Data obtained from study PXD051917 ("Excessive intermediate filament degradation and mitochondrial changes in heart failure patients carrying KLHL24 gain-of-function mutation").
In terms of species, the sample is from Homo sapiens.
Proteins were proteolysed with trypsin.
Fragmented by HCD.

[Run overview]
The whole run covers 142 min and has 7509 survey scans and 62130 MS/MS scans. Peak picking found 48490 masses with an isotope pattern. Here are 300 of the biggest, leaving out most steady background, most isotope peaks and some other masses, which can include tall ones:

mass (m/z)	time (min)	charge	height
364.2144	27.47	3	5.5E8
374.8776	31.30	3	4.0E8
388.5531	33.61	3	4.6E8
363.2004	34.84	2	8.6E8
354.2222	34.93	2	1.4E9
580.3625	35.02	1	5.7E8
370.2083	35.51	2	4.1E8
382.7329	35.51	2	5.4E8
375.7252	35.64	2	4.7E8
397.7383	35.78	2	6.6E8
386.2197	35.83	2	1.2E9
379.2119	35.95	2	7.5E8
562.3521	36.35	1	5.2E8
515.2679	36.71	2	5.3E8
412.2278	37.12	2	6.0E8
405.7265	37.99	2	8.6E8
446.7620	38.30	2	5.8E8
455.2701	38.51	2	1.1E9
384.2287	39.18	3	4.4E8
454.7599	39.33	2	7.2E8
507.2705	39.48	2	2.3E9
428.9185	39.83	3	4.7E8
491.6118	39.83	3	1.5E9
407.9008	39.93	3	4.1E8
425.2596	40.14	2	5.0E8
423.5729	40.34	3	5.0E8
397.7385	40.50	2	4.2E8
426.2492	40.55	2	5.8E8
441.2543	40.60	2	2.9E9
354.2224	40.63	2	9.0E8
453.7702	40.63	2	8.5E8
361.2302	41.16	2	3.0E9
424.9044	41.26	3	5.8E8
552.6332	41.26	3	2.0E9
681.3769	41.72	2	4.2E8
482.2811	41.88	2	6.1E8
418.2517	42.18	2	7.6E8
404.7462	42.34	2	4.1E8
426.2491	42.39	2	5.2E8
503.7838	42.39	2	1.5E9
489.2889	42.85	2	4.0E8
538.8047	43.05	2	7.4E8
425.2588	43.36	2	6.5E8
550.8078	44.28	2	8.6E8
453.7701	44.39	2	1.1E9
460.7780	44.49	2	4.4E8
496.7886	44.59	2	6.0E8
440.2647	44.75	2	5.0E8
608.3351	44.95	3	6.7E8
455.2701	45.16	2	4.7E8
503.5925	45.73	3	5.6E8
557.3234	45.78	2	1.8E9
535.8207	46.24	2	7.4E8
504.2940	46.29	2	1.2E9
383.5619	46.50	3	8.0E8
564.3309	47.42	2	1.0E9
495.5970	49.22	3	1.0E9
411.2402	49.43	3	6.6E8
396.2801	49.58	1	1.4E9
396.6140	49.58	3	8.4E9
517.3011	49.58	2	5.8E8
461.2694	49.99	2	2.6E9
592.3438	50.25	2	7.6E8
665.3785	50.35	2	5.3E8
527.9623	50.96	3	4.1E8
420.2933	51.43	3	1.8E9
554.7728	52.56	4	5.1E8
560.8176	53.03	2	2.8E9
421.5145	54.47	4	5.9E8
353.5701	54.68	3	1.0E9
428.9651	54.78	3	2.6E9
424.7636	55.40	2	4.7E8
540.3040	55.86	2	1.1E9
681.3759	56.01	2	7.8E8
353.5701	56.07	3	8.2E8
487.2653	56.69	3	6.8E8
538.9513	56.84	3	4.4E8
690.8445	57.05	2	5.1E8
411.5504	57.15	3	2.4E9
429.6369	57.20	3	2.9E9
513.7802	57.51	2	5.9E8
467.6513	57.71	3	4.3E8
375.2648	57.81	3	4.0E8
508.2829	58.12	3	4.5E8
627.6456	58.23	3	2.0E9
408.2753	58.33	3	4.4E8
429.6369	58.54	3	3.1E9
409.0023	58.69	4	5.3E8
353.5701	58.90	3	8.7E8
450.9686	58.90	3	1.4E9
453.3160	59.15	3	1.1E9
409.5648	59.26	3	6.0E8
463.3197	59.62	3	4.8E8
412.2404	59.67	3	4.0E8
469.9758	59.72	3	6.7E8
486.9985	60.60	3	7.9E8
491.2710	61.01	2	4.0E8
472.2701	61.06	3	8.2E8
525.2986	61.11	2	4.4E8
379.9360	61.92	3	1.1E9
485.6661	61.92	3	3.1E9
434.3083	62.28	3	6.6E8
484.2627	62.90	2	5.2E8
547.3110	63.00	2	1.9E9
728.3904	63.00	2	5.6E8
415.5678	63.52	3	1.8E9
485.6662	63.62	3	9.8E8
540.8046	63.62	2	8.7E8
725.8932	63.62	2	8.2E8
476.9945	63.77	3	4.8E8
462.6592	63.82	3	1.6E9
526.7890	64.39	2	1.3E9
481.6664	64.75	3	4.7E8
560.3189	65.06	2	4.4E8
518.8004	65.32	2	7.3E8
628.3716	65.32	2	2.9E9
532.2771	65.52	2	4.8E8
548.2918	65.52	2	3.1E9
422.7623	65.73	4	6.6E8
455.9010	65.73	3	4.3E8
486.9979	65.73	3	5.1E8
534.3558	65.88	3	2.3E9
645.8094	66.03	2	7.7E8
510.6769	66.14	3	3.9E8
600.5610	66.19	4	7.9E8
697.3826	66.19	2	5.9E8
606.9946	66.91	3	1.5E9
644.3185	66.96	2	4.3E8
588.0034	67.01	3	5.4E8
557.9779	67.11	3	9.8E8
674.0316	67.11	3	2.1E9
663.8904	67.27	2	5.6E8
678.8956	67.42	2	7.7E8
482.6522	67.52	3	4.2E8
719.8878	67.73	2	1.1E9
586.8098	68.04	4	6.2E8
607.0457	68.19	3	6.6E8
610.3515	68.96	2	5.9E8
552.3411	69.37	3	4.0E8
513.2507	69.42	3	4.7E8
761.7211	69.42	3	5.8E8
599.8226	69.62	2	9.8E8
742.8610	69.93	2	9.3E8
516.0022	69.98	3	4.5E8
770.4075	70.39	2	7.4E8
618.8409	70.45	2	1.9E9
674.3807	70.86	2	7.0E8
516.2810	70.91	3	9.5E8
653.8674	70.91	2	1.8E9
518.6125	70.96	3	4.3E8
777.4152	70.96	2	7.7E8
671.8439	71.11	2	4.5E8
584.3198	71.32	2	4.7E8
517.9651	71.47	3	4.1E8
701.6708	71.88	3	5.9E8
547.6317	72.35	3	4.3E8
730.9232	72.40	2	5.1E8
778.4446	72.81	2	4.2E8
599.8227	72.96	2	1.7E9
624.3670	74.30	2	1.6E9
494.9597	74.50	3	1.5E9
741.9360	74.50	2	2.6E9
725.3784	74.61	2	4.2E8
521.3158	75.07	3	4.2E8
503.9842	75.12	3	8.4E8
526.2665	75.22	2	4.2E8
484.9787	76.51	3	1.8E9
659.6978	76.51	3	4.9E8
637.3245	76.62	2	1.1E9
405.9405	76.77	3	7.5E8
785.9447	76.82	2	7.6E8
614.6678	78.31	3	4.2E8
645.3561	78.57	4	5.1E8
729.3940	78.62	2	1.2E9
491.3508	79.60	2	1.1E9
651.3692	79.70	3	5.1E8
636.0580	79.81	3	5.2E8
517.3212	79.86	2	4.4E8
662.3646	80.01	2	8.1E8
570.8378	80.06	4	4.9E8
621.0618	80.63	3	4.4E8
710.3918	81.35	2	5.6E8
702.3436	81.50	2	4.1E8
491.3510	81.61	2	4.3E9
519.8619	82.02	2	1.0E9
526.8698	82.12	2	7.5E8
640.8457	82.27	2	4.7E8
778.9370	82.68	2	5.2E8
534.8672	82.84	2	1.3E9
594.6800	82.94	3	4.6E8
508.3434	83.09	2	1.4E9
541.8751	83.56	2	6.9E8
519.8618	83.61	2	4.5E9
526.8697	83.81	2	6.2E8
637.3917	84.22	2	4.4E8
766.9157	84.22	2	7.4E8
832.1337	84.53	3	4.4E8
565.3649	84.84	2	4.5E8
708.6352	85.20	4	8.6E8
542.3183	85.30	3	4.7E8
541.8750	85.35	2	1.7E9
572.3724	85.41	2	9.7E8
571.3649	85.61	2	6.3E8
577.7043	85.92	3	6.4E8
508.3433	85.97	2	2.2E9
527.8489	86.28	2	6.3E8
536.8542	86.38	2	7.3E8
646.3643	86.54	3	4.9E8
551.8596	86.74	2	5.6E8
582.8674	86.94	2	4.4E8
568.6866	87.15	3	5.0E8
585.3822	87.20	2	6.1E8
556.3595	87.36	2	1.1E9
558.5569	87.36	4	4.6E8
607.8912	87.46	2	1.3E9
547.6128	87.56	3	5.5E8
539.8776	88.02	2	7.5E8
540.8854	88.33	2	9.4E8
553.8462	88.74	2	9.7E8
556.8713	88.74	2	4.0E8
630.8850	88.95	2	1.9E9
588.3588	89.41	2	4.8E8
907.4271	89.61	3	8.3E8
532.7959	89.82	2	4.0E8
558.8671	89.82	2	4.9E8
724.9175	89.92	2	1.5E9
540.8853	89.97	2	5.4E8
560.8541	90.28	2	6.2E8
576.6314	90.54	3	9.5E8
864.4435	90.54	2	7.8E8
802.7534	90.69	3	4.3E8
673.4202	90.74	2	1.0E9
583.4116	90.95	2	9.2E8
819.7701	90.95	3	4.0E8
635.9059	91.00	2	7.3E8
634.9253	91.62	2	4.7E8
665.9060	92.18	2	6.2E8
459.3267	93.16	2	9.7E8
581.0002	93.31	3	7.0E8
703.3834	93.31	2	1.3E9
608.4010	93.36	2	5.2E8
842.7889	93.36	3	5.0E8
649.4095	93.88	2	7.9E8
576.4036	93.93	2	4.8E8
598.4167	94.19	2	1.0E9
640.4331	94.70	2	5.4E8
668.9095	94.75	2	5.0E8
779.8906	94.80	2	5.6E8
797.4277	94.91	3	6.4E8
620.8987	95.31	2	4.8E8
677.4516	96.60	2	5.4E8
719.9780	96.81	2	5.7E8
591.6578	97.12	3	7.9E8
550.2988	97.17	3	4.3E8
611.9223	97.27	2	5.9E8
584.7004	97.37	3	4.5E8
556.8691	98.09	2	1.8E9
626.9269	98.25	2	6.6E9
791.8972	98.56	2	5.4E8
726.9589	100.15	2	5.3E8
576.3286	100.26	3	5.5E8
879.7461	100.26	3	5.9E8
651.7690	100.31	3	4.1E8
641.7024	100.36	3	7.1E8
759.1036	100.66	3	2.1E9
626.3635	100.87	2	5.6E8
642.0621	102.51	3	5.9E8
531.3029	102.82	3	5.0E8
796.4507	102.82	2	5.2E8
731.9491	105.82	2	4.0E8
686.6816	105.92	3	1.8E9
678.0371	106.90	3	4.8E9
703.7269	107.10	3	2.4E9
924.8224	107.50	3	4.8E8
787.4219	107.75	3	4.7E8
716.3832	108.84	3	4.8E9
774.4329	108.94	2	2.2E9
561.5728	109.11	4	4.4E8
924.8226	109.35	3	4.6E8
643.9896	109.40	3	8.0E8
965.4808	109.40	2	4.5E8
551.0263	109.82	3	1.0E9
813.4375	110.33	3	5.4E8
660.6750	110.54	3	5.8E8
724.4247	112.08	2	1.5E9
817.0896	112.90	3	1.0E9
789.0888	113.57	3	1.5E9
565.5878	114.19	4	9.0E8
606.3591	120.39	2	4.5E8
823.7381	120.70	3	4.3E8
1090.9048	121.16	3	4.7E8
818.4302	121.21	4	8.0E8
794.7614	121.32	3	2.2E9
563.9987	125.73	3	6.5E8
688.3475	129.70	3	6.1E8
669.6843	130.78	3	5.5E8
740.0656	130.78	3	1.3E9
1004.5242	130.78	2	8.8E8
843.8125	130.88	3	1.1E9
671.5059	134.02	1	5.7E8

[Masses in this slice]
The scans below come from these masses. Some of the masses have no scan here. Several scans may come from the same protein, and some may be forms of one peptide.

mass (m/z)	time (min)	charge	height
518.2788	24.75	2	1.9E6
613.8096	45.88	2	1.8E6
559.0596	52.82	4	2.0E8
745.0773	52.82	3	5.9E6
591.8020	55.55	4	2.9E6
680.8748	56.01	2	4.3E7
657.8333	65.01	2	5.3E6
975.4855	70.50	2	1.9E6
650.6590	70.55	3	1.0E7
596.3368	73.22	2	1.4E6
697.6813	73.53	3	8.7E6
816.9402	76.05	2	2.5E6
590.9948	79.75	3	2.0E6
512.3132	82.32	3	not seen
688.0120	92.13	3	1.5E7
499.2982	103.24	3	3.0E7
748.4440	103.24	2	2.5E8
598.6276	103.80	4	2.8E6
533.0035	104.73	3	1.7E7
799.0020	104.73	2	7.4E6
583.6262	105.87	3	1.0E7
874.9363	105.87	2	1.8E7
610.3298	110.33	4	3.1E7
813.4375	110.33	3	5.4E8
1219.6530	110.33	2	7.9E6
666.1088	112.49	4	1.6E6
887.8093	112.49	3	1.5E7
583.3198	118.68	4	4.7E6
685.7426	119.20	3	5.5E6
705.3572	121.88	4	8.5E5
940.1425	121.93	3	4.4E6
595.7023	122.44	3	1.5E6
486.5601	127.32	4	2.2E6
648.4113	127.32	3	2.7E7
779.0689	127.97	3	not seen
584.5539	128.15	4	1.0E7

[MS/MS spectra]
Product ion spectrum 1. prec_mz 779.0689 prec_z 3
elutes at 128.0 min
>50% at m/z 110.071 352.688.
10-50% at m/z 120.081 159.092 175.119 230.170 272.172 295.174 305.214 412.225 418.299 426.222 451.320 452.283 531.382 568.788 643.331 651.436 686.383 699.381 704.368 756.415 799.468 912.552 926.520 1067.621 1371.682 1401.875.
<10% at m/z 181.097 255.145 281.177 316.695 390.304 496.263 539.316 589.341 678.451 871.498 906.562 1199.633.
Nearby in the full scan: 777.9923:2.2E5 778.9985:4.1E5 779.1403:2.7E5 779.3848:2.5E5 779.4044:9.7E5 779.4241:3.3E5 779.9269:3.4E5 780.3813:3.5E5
Identified fragments:
* 175.119 = y1
* 272.172 = y2
* 496.263 = y4
* 643.331 = y5
* 756.415 = y6
* 926.520 = y8
* 1199.633 = y10
* 1371.682 = y12
* 452.283 = b1
* 589.341 = b2
* 295.174 = b2^2
* 704.368 = b3
* 352.688 = b3^2
* 426.222 = b4^2
* 568.788 = b7^2
* 255.145 = y2-NH3
* 110.071 = imm H
* 120.081 = imm F
* 159.092 = imm W
* 305.214 = tag ion
Match: [TMTpro]-FHDFLGDSWGILFSHPR (firm)
Likely interfering peptide: [TMTpro]-YAFLLHGYQPAHPTFPVEVLINAGR/4 at m/z 779.43, with b2 539.316, b3 686.383, b4 799.468, y8 871.498, b5 912.552, y10 1067.621

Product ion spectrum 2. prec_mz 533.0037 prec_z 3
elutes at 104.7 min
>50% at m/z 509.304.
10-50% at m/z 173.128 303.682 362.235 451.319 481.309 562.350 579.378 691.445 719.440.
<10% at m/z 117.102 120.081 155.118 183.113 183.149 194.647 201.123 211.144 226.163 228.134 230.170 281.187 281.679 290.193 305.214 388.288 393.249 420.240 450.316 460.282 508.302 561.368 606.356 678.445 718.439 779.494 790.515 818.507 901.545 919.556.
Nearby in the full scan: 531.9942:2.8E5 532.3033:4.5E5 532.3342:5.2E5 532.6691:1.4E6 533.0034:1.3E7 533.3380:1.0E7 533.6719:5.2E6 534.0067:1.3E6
Identified fragments:
* 451.319 = y1
* 226.163 = y1^2
* 579.378 = y2
* 290.193 = y2^2
* 678.445 = y3
* 779.494 = y4
* 362.235 = b1
* 509.304 = b2
* 606.356 = b3
* 719.440 = b4
* 818.507 = b5
* 919.556 = b6
* 561.368 = y2-H2O
* 562.350 = y2-NH3
* 281.679 = y2-NH3^2
* 901.545 = b6-H2O
* 481.309 = a2
* 691.445 = a4
* 790.515 = a5
* 173.128 = int. VT-CO
* 183.113 = int. VT-H2O
* 183.149 = int. PL-CO
* 201.123 = int. VT
* 211.144 = int. PL
* 228.134 = int. VQ
* 120.081 = imm F
* 305.214 = tag ion
Match: [TMTpro]-GFPLVTVQK[TMTpro] (firm)

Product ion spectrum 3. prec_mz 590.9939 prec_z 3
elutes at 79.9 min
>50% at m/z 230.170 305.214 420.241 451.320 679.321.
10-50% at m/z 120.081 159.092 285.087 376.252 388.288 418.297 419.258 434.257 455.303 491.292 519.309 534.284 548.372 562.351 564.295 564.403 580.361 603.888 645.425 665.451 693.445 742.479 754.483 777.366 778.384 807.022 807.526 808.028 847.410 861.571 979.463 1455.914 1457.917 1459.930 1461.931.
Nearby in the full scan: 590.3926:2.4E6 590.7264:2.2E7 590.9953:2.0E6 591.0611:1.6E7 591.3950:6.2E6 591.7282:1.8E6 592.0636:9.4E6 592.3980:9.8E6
Identified fragments:
* 451.320 = y1
* 580.361 = y2
* 693.445 = y3
* 420.241 = b1
* 564.295 = b3
* 679.321 = b4
* 778.384 = b5
* 979.463 = b7
* 562.351 = y2-H2O
* 847.410 = b6-H2O
* 305.214 = tag ion
Match: [TMTpro]-DSGDVSNVIEK[TMTpro] (firm)

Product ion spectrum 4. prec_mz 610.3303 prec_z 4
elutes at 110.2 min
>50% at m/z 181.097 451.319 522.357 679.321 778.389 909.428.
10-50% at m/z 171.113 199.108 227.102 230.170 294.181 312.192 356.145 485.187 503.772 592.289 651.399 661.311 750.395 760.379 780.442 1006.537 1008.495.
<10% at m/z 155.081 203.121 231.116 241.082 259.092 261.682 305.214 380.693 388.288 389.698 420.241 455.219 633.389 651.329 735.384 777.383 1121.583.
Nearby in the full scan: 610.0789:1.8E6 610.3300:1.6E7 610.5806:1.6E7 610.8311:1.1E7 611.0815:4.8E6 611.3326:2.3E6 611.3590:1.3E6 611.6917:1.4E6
Identified fragments:
* 451.319 = y1
* 522.357 = y2
* 261.682 = y2^2
* 651.399 = y3
* 780.442 = y4
* 1006.537 = y6
* 503.772 = y6^2
* 420.241 = b1
* 592.289 = b3
* 679.321 = b4
* 778.389 = b5
* 909.428 = b6
* 1008.495 = b7
* 1121.583 = b8
* 633.389 = y3-H2O
* 661.311 = b4-H2O
* 760.379 = b5-H2O
* 651.329 = a4
* 750.395 = a5
* 171.113 = int. PT-CO
* 181.097 = int. PT-H2O
* 199.108 = int. PT
* 203.121 = int. VM-CO
* 227.102 = int. PE
* 231.116 = int. VM
* 241.082 = int. EE-H2O
* 259.092 = int. EE
* 294.181 = int. LPT-H2O
* 312.192 = int. LPT
* 356.145 = int. PEE
* 485.187 = int. PEEE
* 305.214 = tag ion
Match: [TMTpro]-DGDSVMVLPTIPEEEAK[TMTpro] (firm)

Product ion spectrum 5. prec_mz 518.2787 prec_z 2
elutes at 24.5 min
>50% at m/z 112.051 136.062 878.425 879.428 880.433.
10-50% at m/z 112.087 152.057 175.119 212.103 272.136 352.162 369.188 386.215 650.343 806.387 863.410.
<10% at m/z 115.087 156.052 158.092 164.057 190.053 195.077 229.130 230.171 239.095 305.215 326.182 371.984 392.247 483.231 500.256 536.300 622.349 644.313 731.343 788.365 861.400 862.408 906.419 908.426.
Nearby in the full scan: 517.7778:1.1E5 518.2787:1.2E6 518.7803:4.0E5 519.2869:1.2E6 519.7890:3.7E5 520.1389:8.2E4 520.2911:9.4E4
Identified fragments:
* 175.119 = y1
* 386.215 = y3
* 500.256 = y4
* 644.313 = y6
* 392.247 = b1
* 536.300 = b3
* 650.343 = b4
* 158.092 = y1-NH3
* 272.136 = y2-NH3
* 369.188 = y3-NH3
* 483.231 = y4-NH3
* 622.349 = a4
* 112.087 = imm R-NH3
* 305.215 = tag ion
Match: [TMTpro]-SGSNPNR (firm)

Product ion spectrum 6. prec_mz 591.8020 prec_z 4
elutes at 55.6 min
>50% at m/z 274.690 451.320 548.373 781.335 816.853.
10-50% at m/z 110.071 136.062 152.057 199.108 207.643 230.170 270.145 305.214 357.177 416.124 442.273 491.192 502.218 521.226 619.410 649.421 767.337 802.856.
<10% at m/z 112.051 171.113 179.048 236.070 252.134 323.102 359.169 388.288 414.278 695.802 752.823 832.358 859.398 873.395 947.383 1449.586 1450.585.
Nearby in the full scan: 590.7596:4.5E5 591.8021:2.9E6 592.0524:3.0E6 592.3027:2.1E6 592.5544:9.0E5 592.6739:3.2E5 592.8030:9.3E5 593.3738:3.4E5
Identified fragments:
* 451.320 = y1
* 548.373 = y2
* 274.690 = y2^2
* 619.410 = y3
* 442.273 = b1
* 359.169 = b3^2
* 832.358 = b4
* 947.383 = b5
* 695.802 = b9^2
* 752.823 = b10^2
* 502.218 = b10^3
* 781.335 = b11^2
* 521.226 = b11^3
* 816.853 = b12^2
* 873.395 = b13^2
* 414.278 = a1
* 110.071 = imm H
* 305.214 = tag ion
Match: [TMTpro]-HC[Carbamidomethyl]DDDGRTENGALAPK[TMTpro] (firm)

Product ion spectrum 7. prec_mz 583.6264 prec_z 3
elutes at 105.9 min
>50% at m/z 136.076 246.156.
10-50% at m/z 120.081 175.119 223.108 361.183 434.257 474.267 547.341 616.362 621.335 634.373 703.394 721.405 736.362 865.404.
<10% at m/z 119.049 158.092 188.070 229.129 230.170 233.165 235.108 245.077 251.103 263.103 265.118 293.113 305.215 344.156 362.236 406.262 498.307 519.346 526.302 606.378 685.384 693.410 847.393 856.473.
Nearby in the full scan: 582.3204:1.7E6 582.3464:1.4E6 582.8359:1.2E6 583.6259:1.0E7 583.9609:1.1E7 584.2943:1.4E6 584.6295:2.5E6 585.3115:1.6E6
Identified fragments:
* 175.119 = y1
* 246.156 = y2
* 361.183 = y3
* 474.267 = y4
* 621.335 = y5
* 736.362 = y6
* 865.404 = y7
* 434.257 = b1
* 547.341 = b2
* 634.373 = b3
* 721.405 = b4
* 158.092 = y1-NH3
* 229.129 = y2-NH3
* 344.156 = y3-NH3
* 847.393 = y7-H2O
* 616.362 = b3-H2O
* 703.394 = b4-H2O
* 406.262 = a1
* 519.346 = a2
* 606.378 = a3
* 693.410 = a4
* 223.108 = int. SY-CO
* 235.108 = int. DF-CO
* 245.077 = int. ED
* 251.103 = int. SY
* 263.103 = int. DF
* 265.118 = int. YE-CO
* 293.113 = int. YE
* 120.081 = imm F
* 136.076 = imm Y
* 305.215 = tag ion
Match: [TMTpro]-ELSSYEDFLDAR (firm)

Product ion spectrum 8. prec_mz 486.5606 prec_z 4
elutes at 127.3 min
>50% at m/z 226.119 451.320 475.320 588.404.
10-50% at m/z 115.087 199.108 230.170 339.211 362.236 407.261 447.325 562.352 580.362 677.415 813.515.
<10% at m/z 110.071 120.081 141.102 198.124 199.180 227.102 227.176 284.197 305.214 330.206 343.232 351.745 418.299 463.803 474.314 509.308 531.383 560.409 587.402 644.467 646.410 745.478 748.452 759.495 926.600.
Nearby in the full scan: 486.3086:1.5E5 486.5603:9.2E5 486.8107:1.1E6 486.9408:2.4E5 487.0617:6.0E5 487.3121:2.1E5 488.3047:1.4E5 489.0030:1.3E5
Identified fragments:
* 451.320 = y1
* 580.362 = y2
* 677.415 = y3
* 339.211 = y3^2
* 748.452 = y4
* 362.236 = b1
* 475.320 = b2
* 588.404 = b3
* 813.515 = b5
* 926.600 = b6
* 562.352 = y2-H2O
* 330.206 = y3-H2O^2
* 447.325 = a2
* 560.409 = a3
* 198.124 = int. PQ-CO
* 199.108 = int. PE-CO
* 199.180 = int. LL-CO
* 226.119 = int. PQ
* 227.102 = int. PE
* 227.176 = int. LL
* 284.197 = int. LLG
* 509.308 = int. PQLLG
* 305.214 = tag ion
Match: [TMTpro]-GLLPQLLGVAPEK[TMTpro] (fair); else [TMTpro]-GLIPQLIGVAPEK[TMTpro] (speculative)

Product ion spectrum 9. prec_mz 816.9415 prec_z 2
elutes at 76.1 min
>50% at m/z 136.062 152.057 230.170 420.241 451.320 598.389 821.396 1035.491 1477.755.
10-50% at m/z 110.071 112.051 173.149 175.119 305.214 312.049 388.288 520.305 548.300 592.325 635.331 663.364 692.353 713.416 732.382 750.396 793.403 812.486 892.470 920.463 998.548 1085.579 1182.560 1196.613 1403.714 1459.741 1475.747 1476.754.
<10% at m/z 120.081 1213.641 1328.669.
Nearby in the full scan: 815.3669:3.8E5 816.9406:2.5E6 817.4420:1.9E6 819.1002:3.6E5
Identified fragments:
* 451.320 = y1
* 598.389 = y2
* 713.416 = y3
* 812.486 = y4
* 998.548 = y6
* 1085.579 = y7
* 1213.641 = y8
* 420.241 = b1
* 548.300 = b2
* 635.331 = b3
* 692.353 = b4
* 821.396 = b5
* 920.463 = b6
* 1035.491 = b7
* 1182.560 = b8
* 1196.613 = y8-NH3
* 520.305 = a2
* 793.403 = a5
* 892.470 = a6
* 120.081 = imm F
* 305.214 = tag ion
Match: [TMTpro]-DQSGEVDFK[TMTpro] (firm)

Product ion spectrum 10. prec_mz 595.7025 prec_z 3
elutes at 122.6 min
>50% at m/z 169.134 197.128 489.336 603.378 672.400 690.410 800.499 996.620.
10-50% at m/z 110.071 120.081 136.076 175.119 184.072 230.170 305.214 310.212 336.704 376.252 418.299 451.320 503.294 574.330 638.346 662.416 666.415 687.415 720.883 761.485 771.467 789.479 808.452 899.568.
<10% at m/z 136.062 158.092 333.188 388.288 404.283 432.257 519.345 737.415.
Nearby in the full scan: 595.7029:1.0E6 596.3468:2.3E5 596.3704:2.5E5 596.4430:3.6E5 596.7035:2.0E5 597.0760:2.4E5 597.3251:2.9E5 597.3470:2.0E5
Identified fragments:
* 175.119 = y1
* 333.188 = y3
* 432.257 = y4
* 503.294 = y5
* 574.330 = y6
* 687.415 = y7
* 800.499 = y8
* 899.568 = y9
* 996.620 = y10
* 376.252 = b1
* 489.336 = b2
* 603.378 = b3
* 690.410 = b4
* 789.479 = b5
* 158.092 = y1-NH3
* 672.400 = b4-H2O
* 771.467 = b5-H2O
* 662.416 = a4
* 761.485 = a5
* 169.134 = int. VP-CO
* 197.128 = int. VP
* 310.212 = int. PVI
* 305.214 = tag ion
Match: [TMTpro]-ALNSVPVIIAAVGTR (firm)

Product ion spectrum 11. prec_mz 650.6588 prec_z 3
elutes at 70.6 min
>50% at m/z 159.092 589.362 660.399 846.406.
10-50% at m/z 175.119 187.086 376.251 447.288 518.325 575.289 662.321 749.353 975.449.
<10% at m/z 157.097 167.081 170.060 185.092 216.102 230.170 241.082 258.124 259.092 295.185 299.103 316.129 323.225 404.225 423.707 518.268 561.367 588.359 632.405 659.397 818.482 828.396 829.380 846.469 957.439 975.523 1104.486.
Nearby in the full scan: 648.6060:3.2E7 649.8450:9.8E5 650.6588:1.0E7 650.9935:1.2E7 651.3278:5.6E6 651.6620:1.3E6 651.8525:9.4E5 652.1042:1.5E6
Identified fragments:
* 175.119 = y1
* 404.225 = y4
* 518.268 = y5
* 575.289 = y6
* 662.321 = y7
* 749.353 = y8
* 846.406 = y9
* 423.707 = y9^2
* 975.449 = y10
* 1104.486 = y11
* 376.251 = b1
* 447.288 = b2
* 518.325 = b3
* 589.362 = b4
* 660.399 = b5
* 975.523 = b7
* 828.396 = y9-H2O
* 829.380 = y9-NH3
* 957.439 = y10-H2O
* 561.367 = a4
* 632.405 = a5
* 157.097 = int. PS-CO
* 167.081 = int. PS-H2O
* 185.092 = int. PS
* 241.082 = int. EE-H2O
* 258.124 = int. AW
* 259.092 = int. EE
* 316.129 = int. WE
* 159.092 = imm W
Match: [TMTpro]-AAAAAWEEPSSGNGTAR (firm)

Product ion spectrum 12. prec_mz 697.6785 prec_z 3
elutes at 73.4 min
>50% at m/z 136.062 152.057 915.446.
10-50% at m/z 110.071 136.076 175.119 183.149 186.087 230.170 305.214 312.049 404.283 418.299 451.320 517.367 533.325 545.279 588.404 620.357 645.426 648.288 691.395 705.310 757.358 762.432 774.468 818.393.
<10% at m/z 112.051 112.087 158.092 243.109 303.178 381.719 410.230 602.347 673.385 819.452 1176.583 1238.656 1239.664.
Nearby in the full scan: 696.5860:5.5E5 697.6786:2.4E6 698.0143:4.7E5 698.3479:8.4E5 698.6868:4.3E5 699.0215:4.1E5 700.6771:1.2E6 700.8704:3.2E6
Identified fragments:
* 175.119 = y1
* 648.288 = y7
* 705.310 = y8
* 818.393 = y9
* 915.446 = y10
* 404.283 = b1
* 533.325 = b2
* 620.357 = b3
* 691.395 = b4
* 762.432 = b5
* 819.452 = b6
* 1176.583 = b11
* 158.092 = y1-NH3
* 602.347 = b3-H2O
* 673.385 = b4-H2O
* 186.087 = int. AGG
* 243.109 = int. AGGG
* 112.087 = imm R-NH3
* 305.214 = tag ion
Match: [TMTpro]-VESAAGGGAGDPLGGAC[Carbamidomethyl]AGGR (firm)
Likely interfering peptide: [TMTpro]-LVAGEMGQNEPDQGGQR/3 at m/z 697.35, with y2 303.178, b2 517.367, y5 545.279, b3 588.404, b4 645.426, y7 757.358, b5 774.468

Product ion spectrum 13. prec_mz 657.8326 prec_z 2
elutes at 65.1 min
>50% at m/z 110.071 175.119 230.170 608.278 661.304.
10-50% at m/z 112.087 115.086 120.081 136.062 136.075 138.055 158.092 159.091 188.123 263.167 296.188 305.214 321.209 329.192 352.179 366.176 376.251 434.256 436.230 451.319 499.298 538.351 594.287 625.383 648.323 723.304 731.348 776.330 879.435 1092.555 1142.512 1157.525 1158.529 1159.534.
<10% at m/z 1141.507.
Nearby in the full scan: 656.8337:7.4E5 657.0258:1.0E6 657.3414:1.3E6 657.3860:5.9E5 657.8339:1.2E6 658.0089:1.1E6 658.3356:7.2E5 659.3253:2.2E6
Identified fragments:
* 175.119 = y1
* 436.230 = y3
* 608.278 = y5
* 723.304 = y6
* 879.435 = b6
* 158.092 = y1-NH3
* 112.087 = imm R-NH3
* 120.081 = imm F
* 305.214 = tag ion
Match: [TMTpro]-SSLN[Deamidated]GDNFR (firm)

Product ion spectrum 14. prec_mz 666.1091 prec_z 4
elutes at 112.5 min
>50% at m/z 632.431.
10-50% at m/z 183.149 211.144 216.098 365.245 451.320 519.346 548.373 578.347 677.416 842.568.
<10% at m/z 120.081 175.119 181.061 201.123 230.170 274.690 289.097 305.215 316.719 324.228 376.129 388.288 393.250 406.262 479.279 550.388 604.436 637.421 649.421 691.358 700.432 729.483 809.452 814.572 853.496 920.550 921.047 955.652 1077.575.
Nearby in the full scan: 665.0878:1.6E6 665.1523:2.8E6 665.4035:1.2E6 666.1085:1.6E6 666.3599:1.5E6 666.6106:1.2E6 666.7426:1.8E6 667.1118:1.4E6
Identified fragments:
* 451.320 = y1
* 550.388 = y2
* 637.421 = y3
* 853.496 = y5
* 479.279 = b2
* 578.347 = b3
* 677.416 = b4
* 1077.575 = b8
* 649.421 = a4
* 120.081 = imm F
* 305.215 = tag ion
Match: [TMTpro]-SSVVLDDGLVQDEFSESVK[TMTpro] (good)

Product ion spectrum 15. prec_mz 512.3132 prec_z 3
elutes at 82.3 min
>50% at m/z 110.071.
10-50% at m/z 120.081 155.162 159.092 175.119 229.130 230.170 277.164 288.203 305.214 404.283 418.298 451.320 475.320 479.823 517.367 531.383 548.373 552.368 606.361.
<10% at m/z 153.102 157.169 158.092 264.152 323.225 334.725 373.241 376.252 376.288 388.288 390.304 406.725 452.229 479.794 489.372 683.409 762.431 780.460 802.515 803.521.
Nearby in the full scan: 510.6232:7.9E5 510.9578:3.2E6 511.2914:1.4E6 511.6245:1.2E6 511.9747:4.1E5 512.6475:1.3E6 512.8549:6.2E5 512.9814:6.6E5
Identified fragments:
* 451.320 = y1
* 552.368 = y2
* 683.409 = y3
* 780.460 = y4
* 418.298 = b1
* 531.383 = b2
* 334.725 = b3^2
* 390.304 = a1
* 110.071 = imm H
* 305.214 = tag ion
Match: [TMTpro]-LLHSPMTK[TMTpro] (firm)

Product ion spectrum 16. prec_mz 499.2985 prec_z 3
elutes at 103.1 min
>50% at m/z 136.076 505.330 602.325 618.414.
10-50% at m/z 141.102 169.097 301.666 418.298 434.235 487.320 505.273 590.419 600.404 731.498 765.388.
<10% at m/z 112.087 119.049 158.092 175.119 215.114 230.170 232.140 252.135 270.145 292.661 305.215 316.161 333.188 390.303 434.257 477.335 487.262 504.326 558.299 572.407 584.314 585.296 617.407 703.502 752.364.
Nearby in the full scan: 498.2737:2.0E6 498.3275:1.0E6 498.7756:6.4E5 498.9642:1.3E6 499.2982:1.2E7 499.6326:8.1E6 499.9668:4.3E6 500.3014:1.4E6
Identified fragments:
* 175.119 = y1
* 232.140 = y2
* 333.188 = y3
* 434.235 = y4
* 505.273 = y5
* 602.325 = y6
* 301.666 = y6^2
* 765.388 = y7
* 418.298 = b1
* 505.330 = b2
* 618.414 = b3
* 731.498 = b4
* 158.092 = y1-NH3
* 215.114 = y2-NH3
* 316.161 = y3-NH3
* 487.262 = y5-H2O
* 584.314 = y6-H2O
* 585.296 = y6-NH3
* 292.661 = y6-H2O^2
* 487.320 = b2-H2O
* 600.404 = b3-H2O
* 390.303 = a1
* 477.335 = a2
* 590.419 = a3
* 703.502 = a4
* 141.102 = int. PA-CO
* 169.097 = int. PA
* 252.135 = int. PAT-H2O
* 270.145 = int. PAT
* 112.087 = imm R-NH3
* 136.076 = imm Y
* 305.215 = tag ion
Match: [TMTpro]-LSILYPATTGR (firm)

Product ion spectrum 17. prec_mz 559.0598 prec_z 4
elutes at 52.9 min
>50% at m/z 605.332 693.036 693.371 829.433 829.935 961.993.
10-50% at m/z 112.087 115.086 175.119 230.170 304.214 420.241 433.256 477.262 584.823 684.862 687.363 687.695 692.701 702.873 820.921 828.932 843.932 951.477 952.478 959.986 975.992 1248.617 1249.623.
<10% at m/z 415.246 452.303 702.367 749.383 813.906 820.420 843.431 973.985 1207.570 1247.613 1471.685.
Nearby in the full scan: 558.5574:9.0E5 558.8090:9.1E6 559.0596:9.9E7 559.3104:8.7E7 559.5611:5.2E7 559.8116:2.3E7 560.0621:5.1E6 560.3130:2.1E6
Identified fragments:
* 175.119 = y1
* 304.214 = y2^2
* 433.256 = y4^2
* 702.873 = y9^2
* 605.332 = y13^3
* 420.241 = b1
* 477.262 = b2
* 415.246 = b5^2
* 584.823 = b8^2
* 684.862 = b10^2
* 749.383 = b11^2
* 813.906 = b12^2
* 112.087 = imm R-NH3
Match: [TMTpro]-DGPVRPQNAEEEK[TMTpro]R (firm)

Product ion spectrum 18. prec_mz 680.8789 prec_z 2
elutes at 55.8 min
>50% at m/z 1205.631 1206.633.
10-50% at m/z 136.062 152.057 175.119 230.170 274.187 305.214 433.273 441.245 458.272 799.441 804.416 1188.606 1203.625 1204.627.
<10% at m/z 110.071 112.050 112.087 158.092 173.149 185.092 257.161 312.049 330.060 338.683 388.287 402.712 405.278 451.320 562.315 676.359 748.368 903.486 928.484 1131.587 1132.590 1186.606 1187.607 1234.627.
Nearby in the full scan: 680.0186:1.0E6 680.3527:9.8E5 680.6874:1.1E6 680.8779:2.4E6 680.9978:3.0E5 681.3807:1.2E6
Identified fragments:
* 175.119 = y1
* 274.187 = y2
* 458.272 = y4
* 799.441 = y7
* 928.484 = y8
* 433.273 = b1
* 562.315 = b2
* 676.359 = b3
* 804.416 = b4
* 903.486 = b5
* 158.092 = y1-NH3
* 257.161 = y2-NH3
* 441.245 = y4-NH3
* 405.278 = a1
* 112.087 = imm R-NH3
* 305.214 = tag ion
Match: [TMTpro]-QENQVPSVR (firm)

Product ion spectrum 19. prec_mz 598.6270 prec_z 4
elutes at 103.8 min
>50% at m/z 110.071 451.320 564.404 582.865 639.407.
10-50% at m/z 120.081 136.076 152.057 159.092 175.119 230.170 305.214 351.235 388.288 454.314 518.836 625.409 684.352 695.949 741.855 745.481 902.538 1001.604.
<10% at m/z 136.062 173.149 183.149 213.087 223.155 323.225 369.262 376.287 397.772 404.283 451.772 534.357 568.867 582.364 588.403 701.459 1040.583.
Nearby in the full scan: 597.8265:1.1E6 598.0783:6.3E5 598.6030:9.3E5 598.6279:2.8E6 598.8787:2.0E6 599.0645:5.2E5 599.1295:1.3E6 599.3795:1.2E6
Identified fragments:
* 451.320 = y1
* 564.404 = y2
* 701.459 = y3
* 351.235 = y3^2
* 902.538 = y6
* 451.772 = y6^2
* 1001.604 = y7
* 369.262 = b1^2
* 397.772 = b2^2
* 454.314 = b3^2
* 518.836 = b4^2
* 582.865 = b5^2
* 639.407 = b6^2
* 695.949 = b7^2
* 745.481 = b8^2
* 110.071 = imm H
* 305.214 = tag ion
Match: [TMTpro]-K[TMTpro]GLEQLLVGGSHLK[TMTpro] (firm)

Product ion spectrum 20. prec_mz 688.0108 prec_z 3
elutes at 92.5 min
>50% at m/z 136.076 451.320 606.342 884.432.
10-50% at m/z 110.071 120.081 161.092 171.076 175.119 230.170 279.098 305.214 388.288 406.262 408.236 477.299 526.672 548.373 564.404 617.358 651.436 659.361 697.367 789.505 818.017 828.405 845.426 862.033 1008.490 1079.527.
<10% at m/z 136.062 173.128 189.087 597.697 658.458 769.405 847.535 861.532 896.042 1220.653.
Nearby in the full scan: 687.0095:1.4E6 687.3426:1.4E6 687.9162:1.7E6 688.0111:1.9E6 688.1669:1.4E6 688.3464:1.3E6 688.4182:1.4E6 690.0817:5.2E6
Identified fragments:
* 175.119 = y1
* 659.361 = y5
* 845.426 = y7
* 1008.490 = y8
* 1079.527 = y9
* 406.262 = b1
* 477.299 = b2
* 606.342 = b3
* 769.405 = b4
* 884.432 = b5
* 828.405 = y7-NH3
* 279.098 = int. YD
* 110.071 = imm H
* 120.081 = imm F
* 136.076 = imm Y
* 305.214 = tag ion
Match: [TMTpro]-TAEYDVAYGESHLFR (firm)

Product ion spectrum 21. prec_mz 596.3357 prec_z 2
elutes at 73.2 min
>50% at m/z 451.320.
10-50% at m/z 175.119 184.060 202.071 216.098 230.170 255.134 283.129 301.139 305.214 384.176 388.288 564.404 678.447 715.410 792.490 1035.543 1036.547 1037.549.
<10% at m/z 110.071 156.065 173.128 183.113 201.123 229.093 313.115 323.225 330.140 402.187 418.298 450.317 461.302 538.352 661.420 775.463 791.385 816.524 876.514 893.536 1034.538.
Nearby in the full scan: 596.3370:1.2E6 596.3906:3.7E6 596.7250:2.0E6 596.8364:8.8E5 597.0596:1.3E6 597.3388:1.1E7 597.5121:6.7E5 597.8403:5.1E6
Identified fragments:
* 175.119 = y1
* 715.410 = y6
* 791.385 = b5
* 305.214 = tag ion
Match: [TMTpro]-GDAENLLR (good)

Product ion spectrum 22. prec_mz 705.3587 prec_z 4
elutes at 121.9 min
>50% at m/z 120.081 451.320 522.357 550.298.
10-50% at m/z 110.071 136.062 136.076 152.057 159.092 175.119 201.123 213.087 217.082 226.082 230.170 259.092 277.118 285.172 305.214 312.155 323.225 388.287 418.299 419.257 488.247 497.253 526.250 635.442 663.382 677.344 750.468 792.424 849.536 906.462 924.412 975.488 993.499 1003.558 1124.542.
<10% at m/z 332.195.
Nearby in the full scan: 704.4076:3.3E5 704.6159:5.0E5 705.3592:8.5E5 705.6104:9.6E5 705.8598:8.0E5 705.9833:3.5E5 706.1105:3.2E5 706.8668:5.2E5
Identified fragments:
* 451.320 = y1
* 522.357 = y2
* 635.442 = y3
* 750.468 = y4
* 849.536 = y5
* 419.257 = b1
* 550.298 = b2
* 663.382 = b3
* 792.424 = b4
* 906.462 = b5
* 993.499 = b6
* 1124.542 = b7
* 975.488 = b6-H2O
* 213.087 = int. PD
* 259.092 = int. EE
* 277.118 = int. FE
* 312.155 = int. PDV
* 526.250 = int. PDVVD
* 120.081 = imm F
* 305.214 = tag ion
Match: [TMTpro]-NMIENSMFEEEPDVVDLAK[TMTpro] (firm)

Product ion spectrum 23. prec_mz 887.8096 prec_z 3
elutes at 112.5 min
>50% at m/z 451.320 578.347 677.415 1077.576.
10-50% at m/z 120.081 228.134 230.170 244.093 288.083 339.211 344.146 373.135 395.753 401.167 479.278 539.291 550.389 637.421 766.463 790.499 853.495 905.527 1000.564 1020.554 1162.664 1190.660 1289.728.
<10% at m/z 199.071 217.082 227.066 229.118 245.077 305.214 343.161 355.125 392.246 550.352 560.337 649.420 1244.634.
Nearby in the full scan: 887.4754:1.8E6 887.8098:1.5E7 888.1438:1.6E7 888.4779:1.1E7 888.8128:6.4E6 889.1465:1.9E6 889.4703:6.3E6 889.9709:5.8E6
Same neutral mass as scan 14, at another charge and at about the same time. Recurring here: scan 14's b2, b3, b4, b8, y1, y2, y3 and y5.
Identified fragments:
* 451.320 = y1
* 550.389 = y2
* 637.421 = y3
* 766.463 = y4
* 853.495 = y5
* 1000.564 = y6
* 1244.634 = y8
* 392.246 = b1
* 479.278 = b2
* 578.347 = b3
* 677.415 = b4
* 790.499 = b5
* 905.527 = b6
* 1020.554 = b7
* 1077.576 = b8
* 1190.660 = b9
* 1289.728 = b10
* 560.337 = b3-H2O
* 550.352 = a3
* 649.420 = a4
* 1162.664 = a9
* 199.071 = int. SE-H2O
* 217.082 = int. SE
* 227.066 = int. DE-H2O
* 228.134 = int. VQ
* 229.118 = int. LD
* 244.093 = int. QD
* 245.077 = int. DE
* 288.083 = int. DDG
* 343.161 = int. VQD
* 344.146 = int. LDD
* 355.125 = int. QDE-H2O
* 373.135 = int. QDE
* 401.167 = int. LDDG
* 120.081 = imm F
* 305.214 = tag ion
Match: [TMTpro]-SSVVLDDGLVQDEFSESVK[TMTpro] (firm)

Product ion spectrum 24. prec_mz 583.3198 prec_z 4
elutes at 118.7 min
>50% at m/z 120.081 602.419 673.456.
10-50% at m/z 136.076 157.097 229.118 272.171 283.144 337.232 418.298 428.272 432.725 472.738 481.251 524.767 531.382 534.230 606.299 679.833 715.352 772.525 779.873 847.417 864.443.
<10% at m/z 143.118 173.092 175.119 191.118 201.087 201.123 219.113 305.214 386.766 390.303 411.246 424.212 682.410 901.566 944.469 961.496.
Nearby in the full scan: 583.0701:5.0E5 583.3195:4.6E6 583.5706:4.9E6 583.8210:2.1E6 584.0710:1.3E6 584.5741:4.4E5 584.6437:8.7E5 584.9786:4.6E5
Identified fragments:
* 175.119 = y1
* 272.171 = y2
* 428.272 = y3
* 864.443 = y7
* 432.725 = y7^2
* 961.496 = y8
* 481.251 = y8^2
* 524.767 = y9^2
* 606.299 = y10^2
* 679.833 = y11^2
* 715.352 = y12^2
* 779.873 = y13^2
* 418.298 = b1
* 531.382 = b2
* 602.419 = b3
* 673.456 = b4
* 772.525 = b5
* 901.566 = b6
* 411.246 = y3-NH3
* 847.417 = y7-NH3
* 424.212 = y7-NH3^2
* 944.469 = y8-NH3
* 472.738 = y8-NH3^2
* 390.303 = a1
* 173.092 = int. EA-CO
* 191.118 = int. AF-CO
* 201.087 = int. EA
* 201.123 = int. VE-CO
* 219.113 = int. AF
* 229.118 = int. VE
* 534.230 = int. PPSHD
* 120.081 = imm F
* 136.076 = imm Y
* 305.214 = tag ion
Match: [TMTpro]-LLAAVEAFYSPPSHDRPR (firm)

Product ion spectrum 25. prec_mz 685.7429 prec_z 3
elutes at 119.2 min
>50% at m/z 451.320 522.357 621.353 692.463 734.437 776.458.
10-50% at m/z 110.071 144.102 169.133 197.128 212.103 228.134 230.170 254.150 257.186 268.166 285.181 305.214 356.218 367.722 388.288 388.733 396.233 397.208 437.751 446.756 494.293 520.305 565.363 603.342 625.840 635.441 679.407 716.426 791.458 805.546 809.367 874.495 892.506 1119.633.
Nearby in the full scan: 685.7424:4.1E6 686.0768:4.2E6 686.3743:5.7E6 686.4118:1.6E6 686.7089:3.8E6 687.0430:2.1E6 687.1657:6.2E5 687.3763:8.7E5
Identified fragments:
* 451.320 = y1
* 522.357 = y2
* 635.441 = y3
* 692.463 = y4
* 805.546 = y5
* 520.305 = b2
* 621.353 = b3
* 734.437 = b4
* 791.458 = b5
* 892.506 = b6
* 1119.633 = b8
* 603.342 = b3-H2O
* 716.426 = b4-H2O
* 874.495 = b6-H2O
* 228.134 = int. LN
* 305.214 = tag ion
Match: [TMTpro]-TNTIGTLNMLGLAK[TMTpro] (firm)

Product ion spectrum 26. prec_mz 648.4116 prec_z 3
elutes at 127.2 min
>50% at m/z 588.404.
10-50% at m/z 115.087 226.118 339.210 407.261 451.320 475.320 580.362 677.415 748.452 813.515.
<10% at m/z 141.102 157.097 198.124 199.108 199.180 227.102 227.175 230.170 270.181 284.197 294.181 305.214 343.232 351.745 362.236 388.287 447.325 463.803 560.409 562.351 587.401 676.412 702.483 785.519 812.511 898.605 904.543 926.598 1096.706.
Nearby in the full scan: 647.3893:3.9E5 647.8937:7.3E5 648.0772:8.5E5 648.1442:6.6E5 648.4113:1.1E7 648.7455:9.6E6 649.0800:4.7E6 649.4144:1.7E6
Identified fragments:
* 451.320 = y1
* 580.362 = y2
* 677.415 = y3
* 339.210 = y3^2
* 748.452 = y4
* 904.543 = y6
* 362.236 = b1
* 475.320 = b2
* 588.404 = b3
* 813.515 = b5
* 926.598 = b6
* 1096.706 = b8
* 562.351 = y2-H2O
* 447.325 = a2
* 560.409 = a3
* 785.519 = a5
* 898.605 = a6
* 157.097 = int. GV
* 198.124 = int. PQ-CO
* 199.108 = int. PE-CO
* 199.180 = int. LL-CO
* 226.118 = int. PQ
* 227.102 = int. PE
* 227.175 = int. LL
* 270.181 = int. LGV
* 284.197 = int. LLG
* 305.214 = tag ion
Match: [TMTpro]-GLLPQLLGVAPEK[TMTpro] (fair); else [TMTpro]-GLIPQLIGVAPEK[TMTpro] (speculative)

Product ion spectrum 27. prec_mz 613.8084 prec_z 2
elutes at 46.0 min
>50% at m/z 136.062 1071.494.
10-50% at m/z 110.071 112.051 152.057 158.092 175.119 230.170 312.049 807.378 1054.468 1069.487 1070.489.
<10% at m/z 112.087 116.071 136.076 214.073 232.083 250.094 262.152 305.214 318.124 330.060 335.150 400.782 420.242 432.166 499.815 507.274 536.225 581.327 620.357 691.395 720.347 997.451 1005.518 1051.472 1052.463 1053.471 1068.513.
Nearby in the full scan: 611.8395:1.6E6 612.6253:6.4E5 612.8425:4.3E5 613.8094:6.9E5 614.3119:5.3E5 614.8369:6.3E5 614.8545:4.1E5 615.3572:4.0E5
Identified fragments:
* 175.119 = y1
* 335.150 = y2
* 536.225 = y4
* 720.347 = y6
* 807.378 = y7
* 420.242 = b1
* 507.274 = b2
* 620.357 = b3
* 691.395 = b4
* 158.092 = y1-NH3
* 318.124 = y2-NH3
* 432.166 = y3-NH3
* 112.087 = imm R-NH3
* 305.214 = tag ion
Match: [TMTpro]-DSIASNC[Carbamidomethyl]R (firm)

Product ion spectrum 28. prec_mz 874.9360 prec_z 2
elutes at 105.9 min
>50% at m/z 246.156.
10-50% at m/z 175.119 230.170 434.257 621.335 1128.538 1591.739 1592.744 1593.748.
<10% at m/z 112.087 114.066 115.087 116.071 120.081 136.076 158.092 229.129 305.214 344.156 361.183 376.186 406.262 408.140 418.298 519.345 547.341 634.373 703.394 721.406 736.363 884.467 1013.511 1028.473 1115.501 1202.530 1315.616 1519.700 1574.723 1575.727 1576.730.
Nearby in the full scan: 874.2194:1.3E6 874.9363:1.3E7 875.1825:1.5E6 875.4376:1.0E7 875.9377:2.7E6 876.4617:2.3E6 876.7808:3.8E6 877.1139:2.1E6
The same neutral mass as scan 7, in a different charge state and at about the same time. Shared peaks include that scan's b2, b3, b4, y1, y2, y3, y5 and y6.
Identified fragments:
* 175.119 = y1
* 246.156 = y2
* 361.183 = y3
* 621.335 = y5
* 736.363 = y6
* 1028.473 = y8
* 1115.501 = y9
* 1202.530 = y10
* 1315.616 = y11
* 434.257 = b1
* 547.341 = b2
* 634.373 = b3
* 721.406 = b4
* 884.467 = b5
* 1013.511 = b6
* 1128.538 = b7
* 158.092 = y1-NH3
* 229.129 = y2-NH3
* 344.156 = y3-NH3
* 703.394 = b4-H2O
* 406.262 = a1
* 519.345 = a2
* 376.186 = int. DFL
* 408.140 = int. YED
* 112.087 = imm R-NH3
* 120.081 = imm F
* 136.076 = imm Y
* 305.214 = tag ion
Match: [TMTpro]-ELSSYEDFLDAR (firm)

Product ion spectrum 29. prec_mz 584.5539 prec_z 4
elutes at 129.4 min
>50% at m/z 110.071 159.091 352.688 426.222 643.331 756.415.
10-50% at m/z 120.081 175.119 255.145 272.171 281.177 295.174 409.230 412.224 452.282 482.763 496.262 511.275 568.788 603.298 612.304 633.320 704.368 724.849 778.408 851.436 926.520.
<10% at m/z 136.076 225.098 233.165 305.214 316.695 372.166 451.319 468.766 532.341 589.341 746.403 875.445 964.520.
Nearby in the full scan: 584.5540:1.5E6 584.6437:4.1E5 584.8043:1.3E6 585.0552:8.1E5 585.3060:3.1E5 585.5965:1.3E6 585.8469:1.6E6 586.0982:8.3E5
Same neutral mass as scan 1, at another charge. Recurring here: that scan's b4^2, b7^2, y1, y2, y4, y5, y6 and y8.
Identified fragments:
* 175.119 = y1
* 272.171 = y2
* 409.230 = y3
* 496.262 = y4
* 643.331 = y5
* 756.415 = y6
* 926.520 = y8
* 452.282 = b1
* 589.341 = b2
* 295.174 = b2^2
* 704.368 = b3
* 352.688 = b3^2
* 851.436 = b4
* 426.222 = b4^2
* 964.520 = b5
* 482.763 = b5^2
* 511.275 = b6^2
* 568.788 = b7^2
* 612.304 = b8^2
* 255.145 = y2-NH3
* 603.298 = b8-H2O^2
* 724.849 = b10-H2O^2
* 225.098 = int. SH
* 372.166 = int. FSH
* 110.071 = imm H
* 120.081 = imm F
* 159.091 = imm W
* 305.214 = tag ion
Match: [TMTpro]-FHDFLGDSWGILFSHPR (firm)
Likely interfering peptide: [TMTpro]-VAGMDVELTVEER/3 at m/z 584.64, with b3 532.341, y5 633.320, y6 746.403, b5 778.408, y7 875.445

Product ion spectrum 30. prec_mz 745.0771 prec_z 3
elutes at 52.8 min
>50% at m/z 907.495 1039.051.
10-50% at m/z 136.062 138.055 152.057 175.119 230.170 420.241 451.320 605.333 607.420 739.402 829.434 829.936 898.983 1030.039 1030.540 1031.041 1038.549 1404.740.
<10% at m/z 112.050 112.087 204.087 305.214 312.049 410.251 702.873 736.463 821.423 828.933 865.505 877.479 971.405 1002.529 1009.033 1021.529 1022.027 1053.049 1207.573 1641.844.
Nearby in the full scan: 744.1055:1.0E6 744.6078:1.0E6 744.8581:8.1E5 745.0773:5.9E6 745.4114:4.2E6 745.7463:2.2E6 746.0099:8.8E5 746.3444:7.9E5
Same neutral mass as scan 17, at another charge and at about the same time. Recurring here: scan 17's b1, y1, y9^2 and y13^3.
Identified fragments:
* 175.119 = y1
* 607.420 = y2
* 736.463 = y3
* 865.505 = y4
* 1404.740 = y9
* 702.873 = y9^2
* 907.495 = y13^2
* 605.333 = y13^3
* 420.241 = b1
* 898.983 = y13-NH3^2
* 739.402 = precursor-NH3^3
* 410.251 = int. GPVR
* 112.087 = imm R-NH3
* 305.214 = tag ion
Match: [TMTpro]-DGPVRPQNAEEEK[TMTpro]R (good)

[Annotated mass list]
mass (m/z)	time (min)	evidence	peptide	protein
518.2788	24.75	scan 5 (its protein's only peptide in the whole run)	[TMTpro]-SGSNPNR	XRCC1 (rests on one peptide)
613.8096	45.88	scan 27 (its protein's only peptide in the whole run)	[TMTpro]-DSIASNC[Carbamidomethyl]R	C2orf69 (rests on one peptide)
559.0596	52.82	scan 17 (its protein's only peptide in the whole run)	[TMTpro]-DGPVRPQNAEEEK[TMTpro]R	SLC39A7 (rests on one peptide)
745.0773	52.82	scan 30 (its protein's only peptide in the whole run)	[TMTpro]-DGPVRPQNAEEEK[TMTpro]R	SLC39A7 (rests on one peptide)
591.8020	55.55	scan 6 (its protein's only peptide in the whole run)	[TMTpro]-HC[Carbamidomethyl]DDDGRTENGALAPK[TMTpro]	ZNF24 (rests on one peptide)
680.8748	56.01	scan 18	[TMTpro]-QENQVPSVR	PHKA1
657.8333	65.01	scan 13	[TMTpro]-SSLN[Deamidated]GDNFR	LNPEP
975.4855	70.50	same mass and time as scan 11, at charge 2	[TMTpro]-AAAAAWEEPSSGNGTAR	RCC2
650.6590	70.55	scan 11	[TMTpro]-AAAAAWEEPSSGNGTAR	RCC2
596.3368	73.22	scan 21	[TMTpro]-GDAENLLR	SHB
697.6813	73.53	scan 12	[TMTpro]-VESAAGGGAGDPLGGAC[Carbamidomethyl]AGGR	SHB
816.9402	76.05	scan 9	[TMTpro]-DQSGEVDFK[TMTpro]	PHKA1
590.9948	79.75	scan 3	[TMTpro]-DSGDVSNVIEK[TMTpro]	RHOBTB3
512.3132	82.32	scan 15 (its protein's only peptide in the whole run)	[TMTpro]-LLHSPMTK[TMTpro]	GNL3L (rests on one peptide)
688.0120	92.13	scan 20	[TMTpro]-TAEYDVAYGESHLFR	COL6A1
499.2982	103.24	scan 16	[TMTpro]-LSILYPATTGR	PRDX6
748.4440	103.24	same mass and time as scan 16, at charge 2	[TMTpro]-LSILYPATTGR	PRDX6
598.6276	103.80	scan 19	[TMTpro]-K[TMTpro]GLEQLLVGGSHLK[TMTpro]	COL6A1
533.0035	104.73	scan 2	[TMTpro]-GFPLVTVQK[TMTpro]	LNPEP
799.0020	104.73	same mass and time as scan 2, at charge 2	[TMTpro]-GFPLVTVQK[TMTpro]	LNPEP
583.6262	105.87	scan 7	[TMTpro]-ELSSYEDFLDAR	LNPEP
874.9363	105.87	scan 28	[TMTpro]-ELSSYEDFLDAR	LNPEP
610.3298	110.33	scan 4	[TMTpro]-DGDSVMVLPTIPEEEAK[TMTpro]	PRDX6
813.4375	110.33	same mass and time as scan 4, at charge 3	[TMTpro]-DGDSVMVLPTIPEEEAK[TMTpro]	PRDX6
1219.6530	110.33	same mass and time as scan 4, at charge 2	[TMTpro]-DGDSVMVLPTIPEEEAK[TMTpro]	PRDX6
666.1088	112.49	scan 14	[TMTpro]-SSVVLDDGLVQDEFSESVK[TMTpro]	LNPEP
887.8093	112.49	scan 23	[TMTpro]-SSVVLDDGLVQDEFSESVK[TMTpro]	LNPEP
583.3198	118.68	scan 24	[TMTpro]-LLAAVEAFYSPPSHDRPR	CHERP
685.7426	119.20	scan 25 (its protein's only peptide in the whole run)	[TMTpro]-TNTIGTLNMLGLAK[TMTpro]	UXS1 (rests on one peptide)
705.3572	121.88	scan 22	[TMTpro]-NMIENSMFEEEPDVVDLAK[TMTpro]	LNPEP
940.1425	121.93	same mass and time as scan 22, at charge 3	[TMTpro]-NMIENSMFEEEPDVVDLAK[TMTpro]	LNPEP
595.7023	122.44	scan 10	[TMTpro]-ALNSVPVIIAAVGTR	RHOBTB3
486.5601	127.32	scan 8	[TMTpro]-GLLPQLLGVAPEK[TMTpro] (I or L uncertain)	SLC25A12 (or a close relative)
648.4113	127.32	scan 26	[TMTpro]-GLLPQLLGVAPEK[TMTpro] (I or L uncertain)	SLC25A12 (or a close relative)
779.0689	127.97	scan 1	[TMTpro]-FHDFLGDSWGILFSHPR	PRDX6
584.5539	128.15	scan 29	[TMTpro]-FHDFLGDSWGILFSHPR	PRDX6

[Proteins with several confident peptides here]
- Scans 1, 4, 16 and 29: 3 peptides of Peroxiredoxin-6 (PRDX6, P30041). These scans cover residues 25-41, 145-155 and 183-199 of its 224 residues.
- Scans 2, 7, 13, 14, 22, 23 and 28: 5 peptides of Leucyl-cystinyl aminopeptidase (LNPEP, Q9UIQ6). These scans cover residues 14-32, 335-353, 504-515, 615-623 and 912-920 of its 1025 residues.
- Scans 3 and 10: 2 peptides of Rho-related BTB domain-containing protein 3 (RHOBTB3, O94955). These scans cover residues 122-136 and 367-377 of its 611 residues.
- Scans 9 and 18: 2 peptides of Phosphorylase b kinase regulatory subunit alpha, skeletal muscle isoform (PHKA1, P46020). These scans cover residues 740-748 and 756-764 of its 1223 residues.
- Scans 12 and 21: 2 peptides of SH2 domain-containing adapter protein B (SHB, Q15464). These scans cover residues 188-208 and 418-425 of its 509 residues.
- Scans 19 and 20: 2 peptides of Collagen alpha-1(VI) chain (COL6A1, P12109). These scans cover residues 135-148 and 991-1005 of its 1028 residues.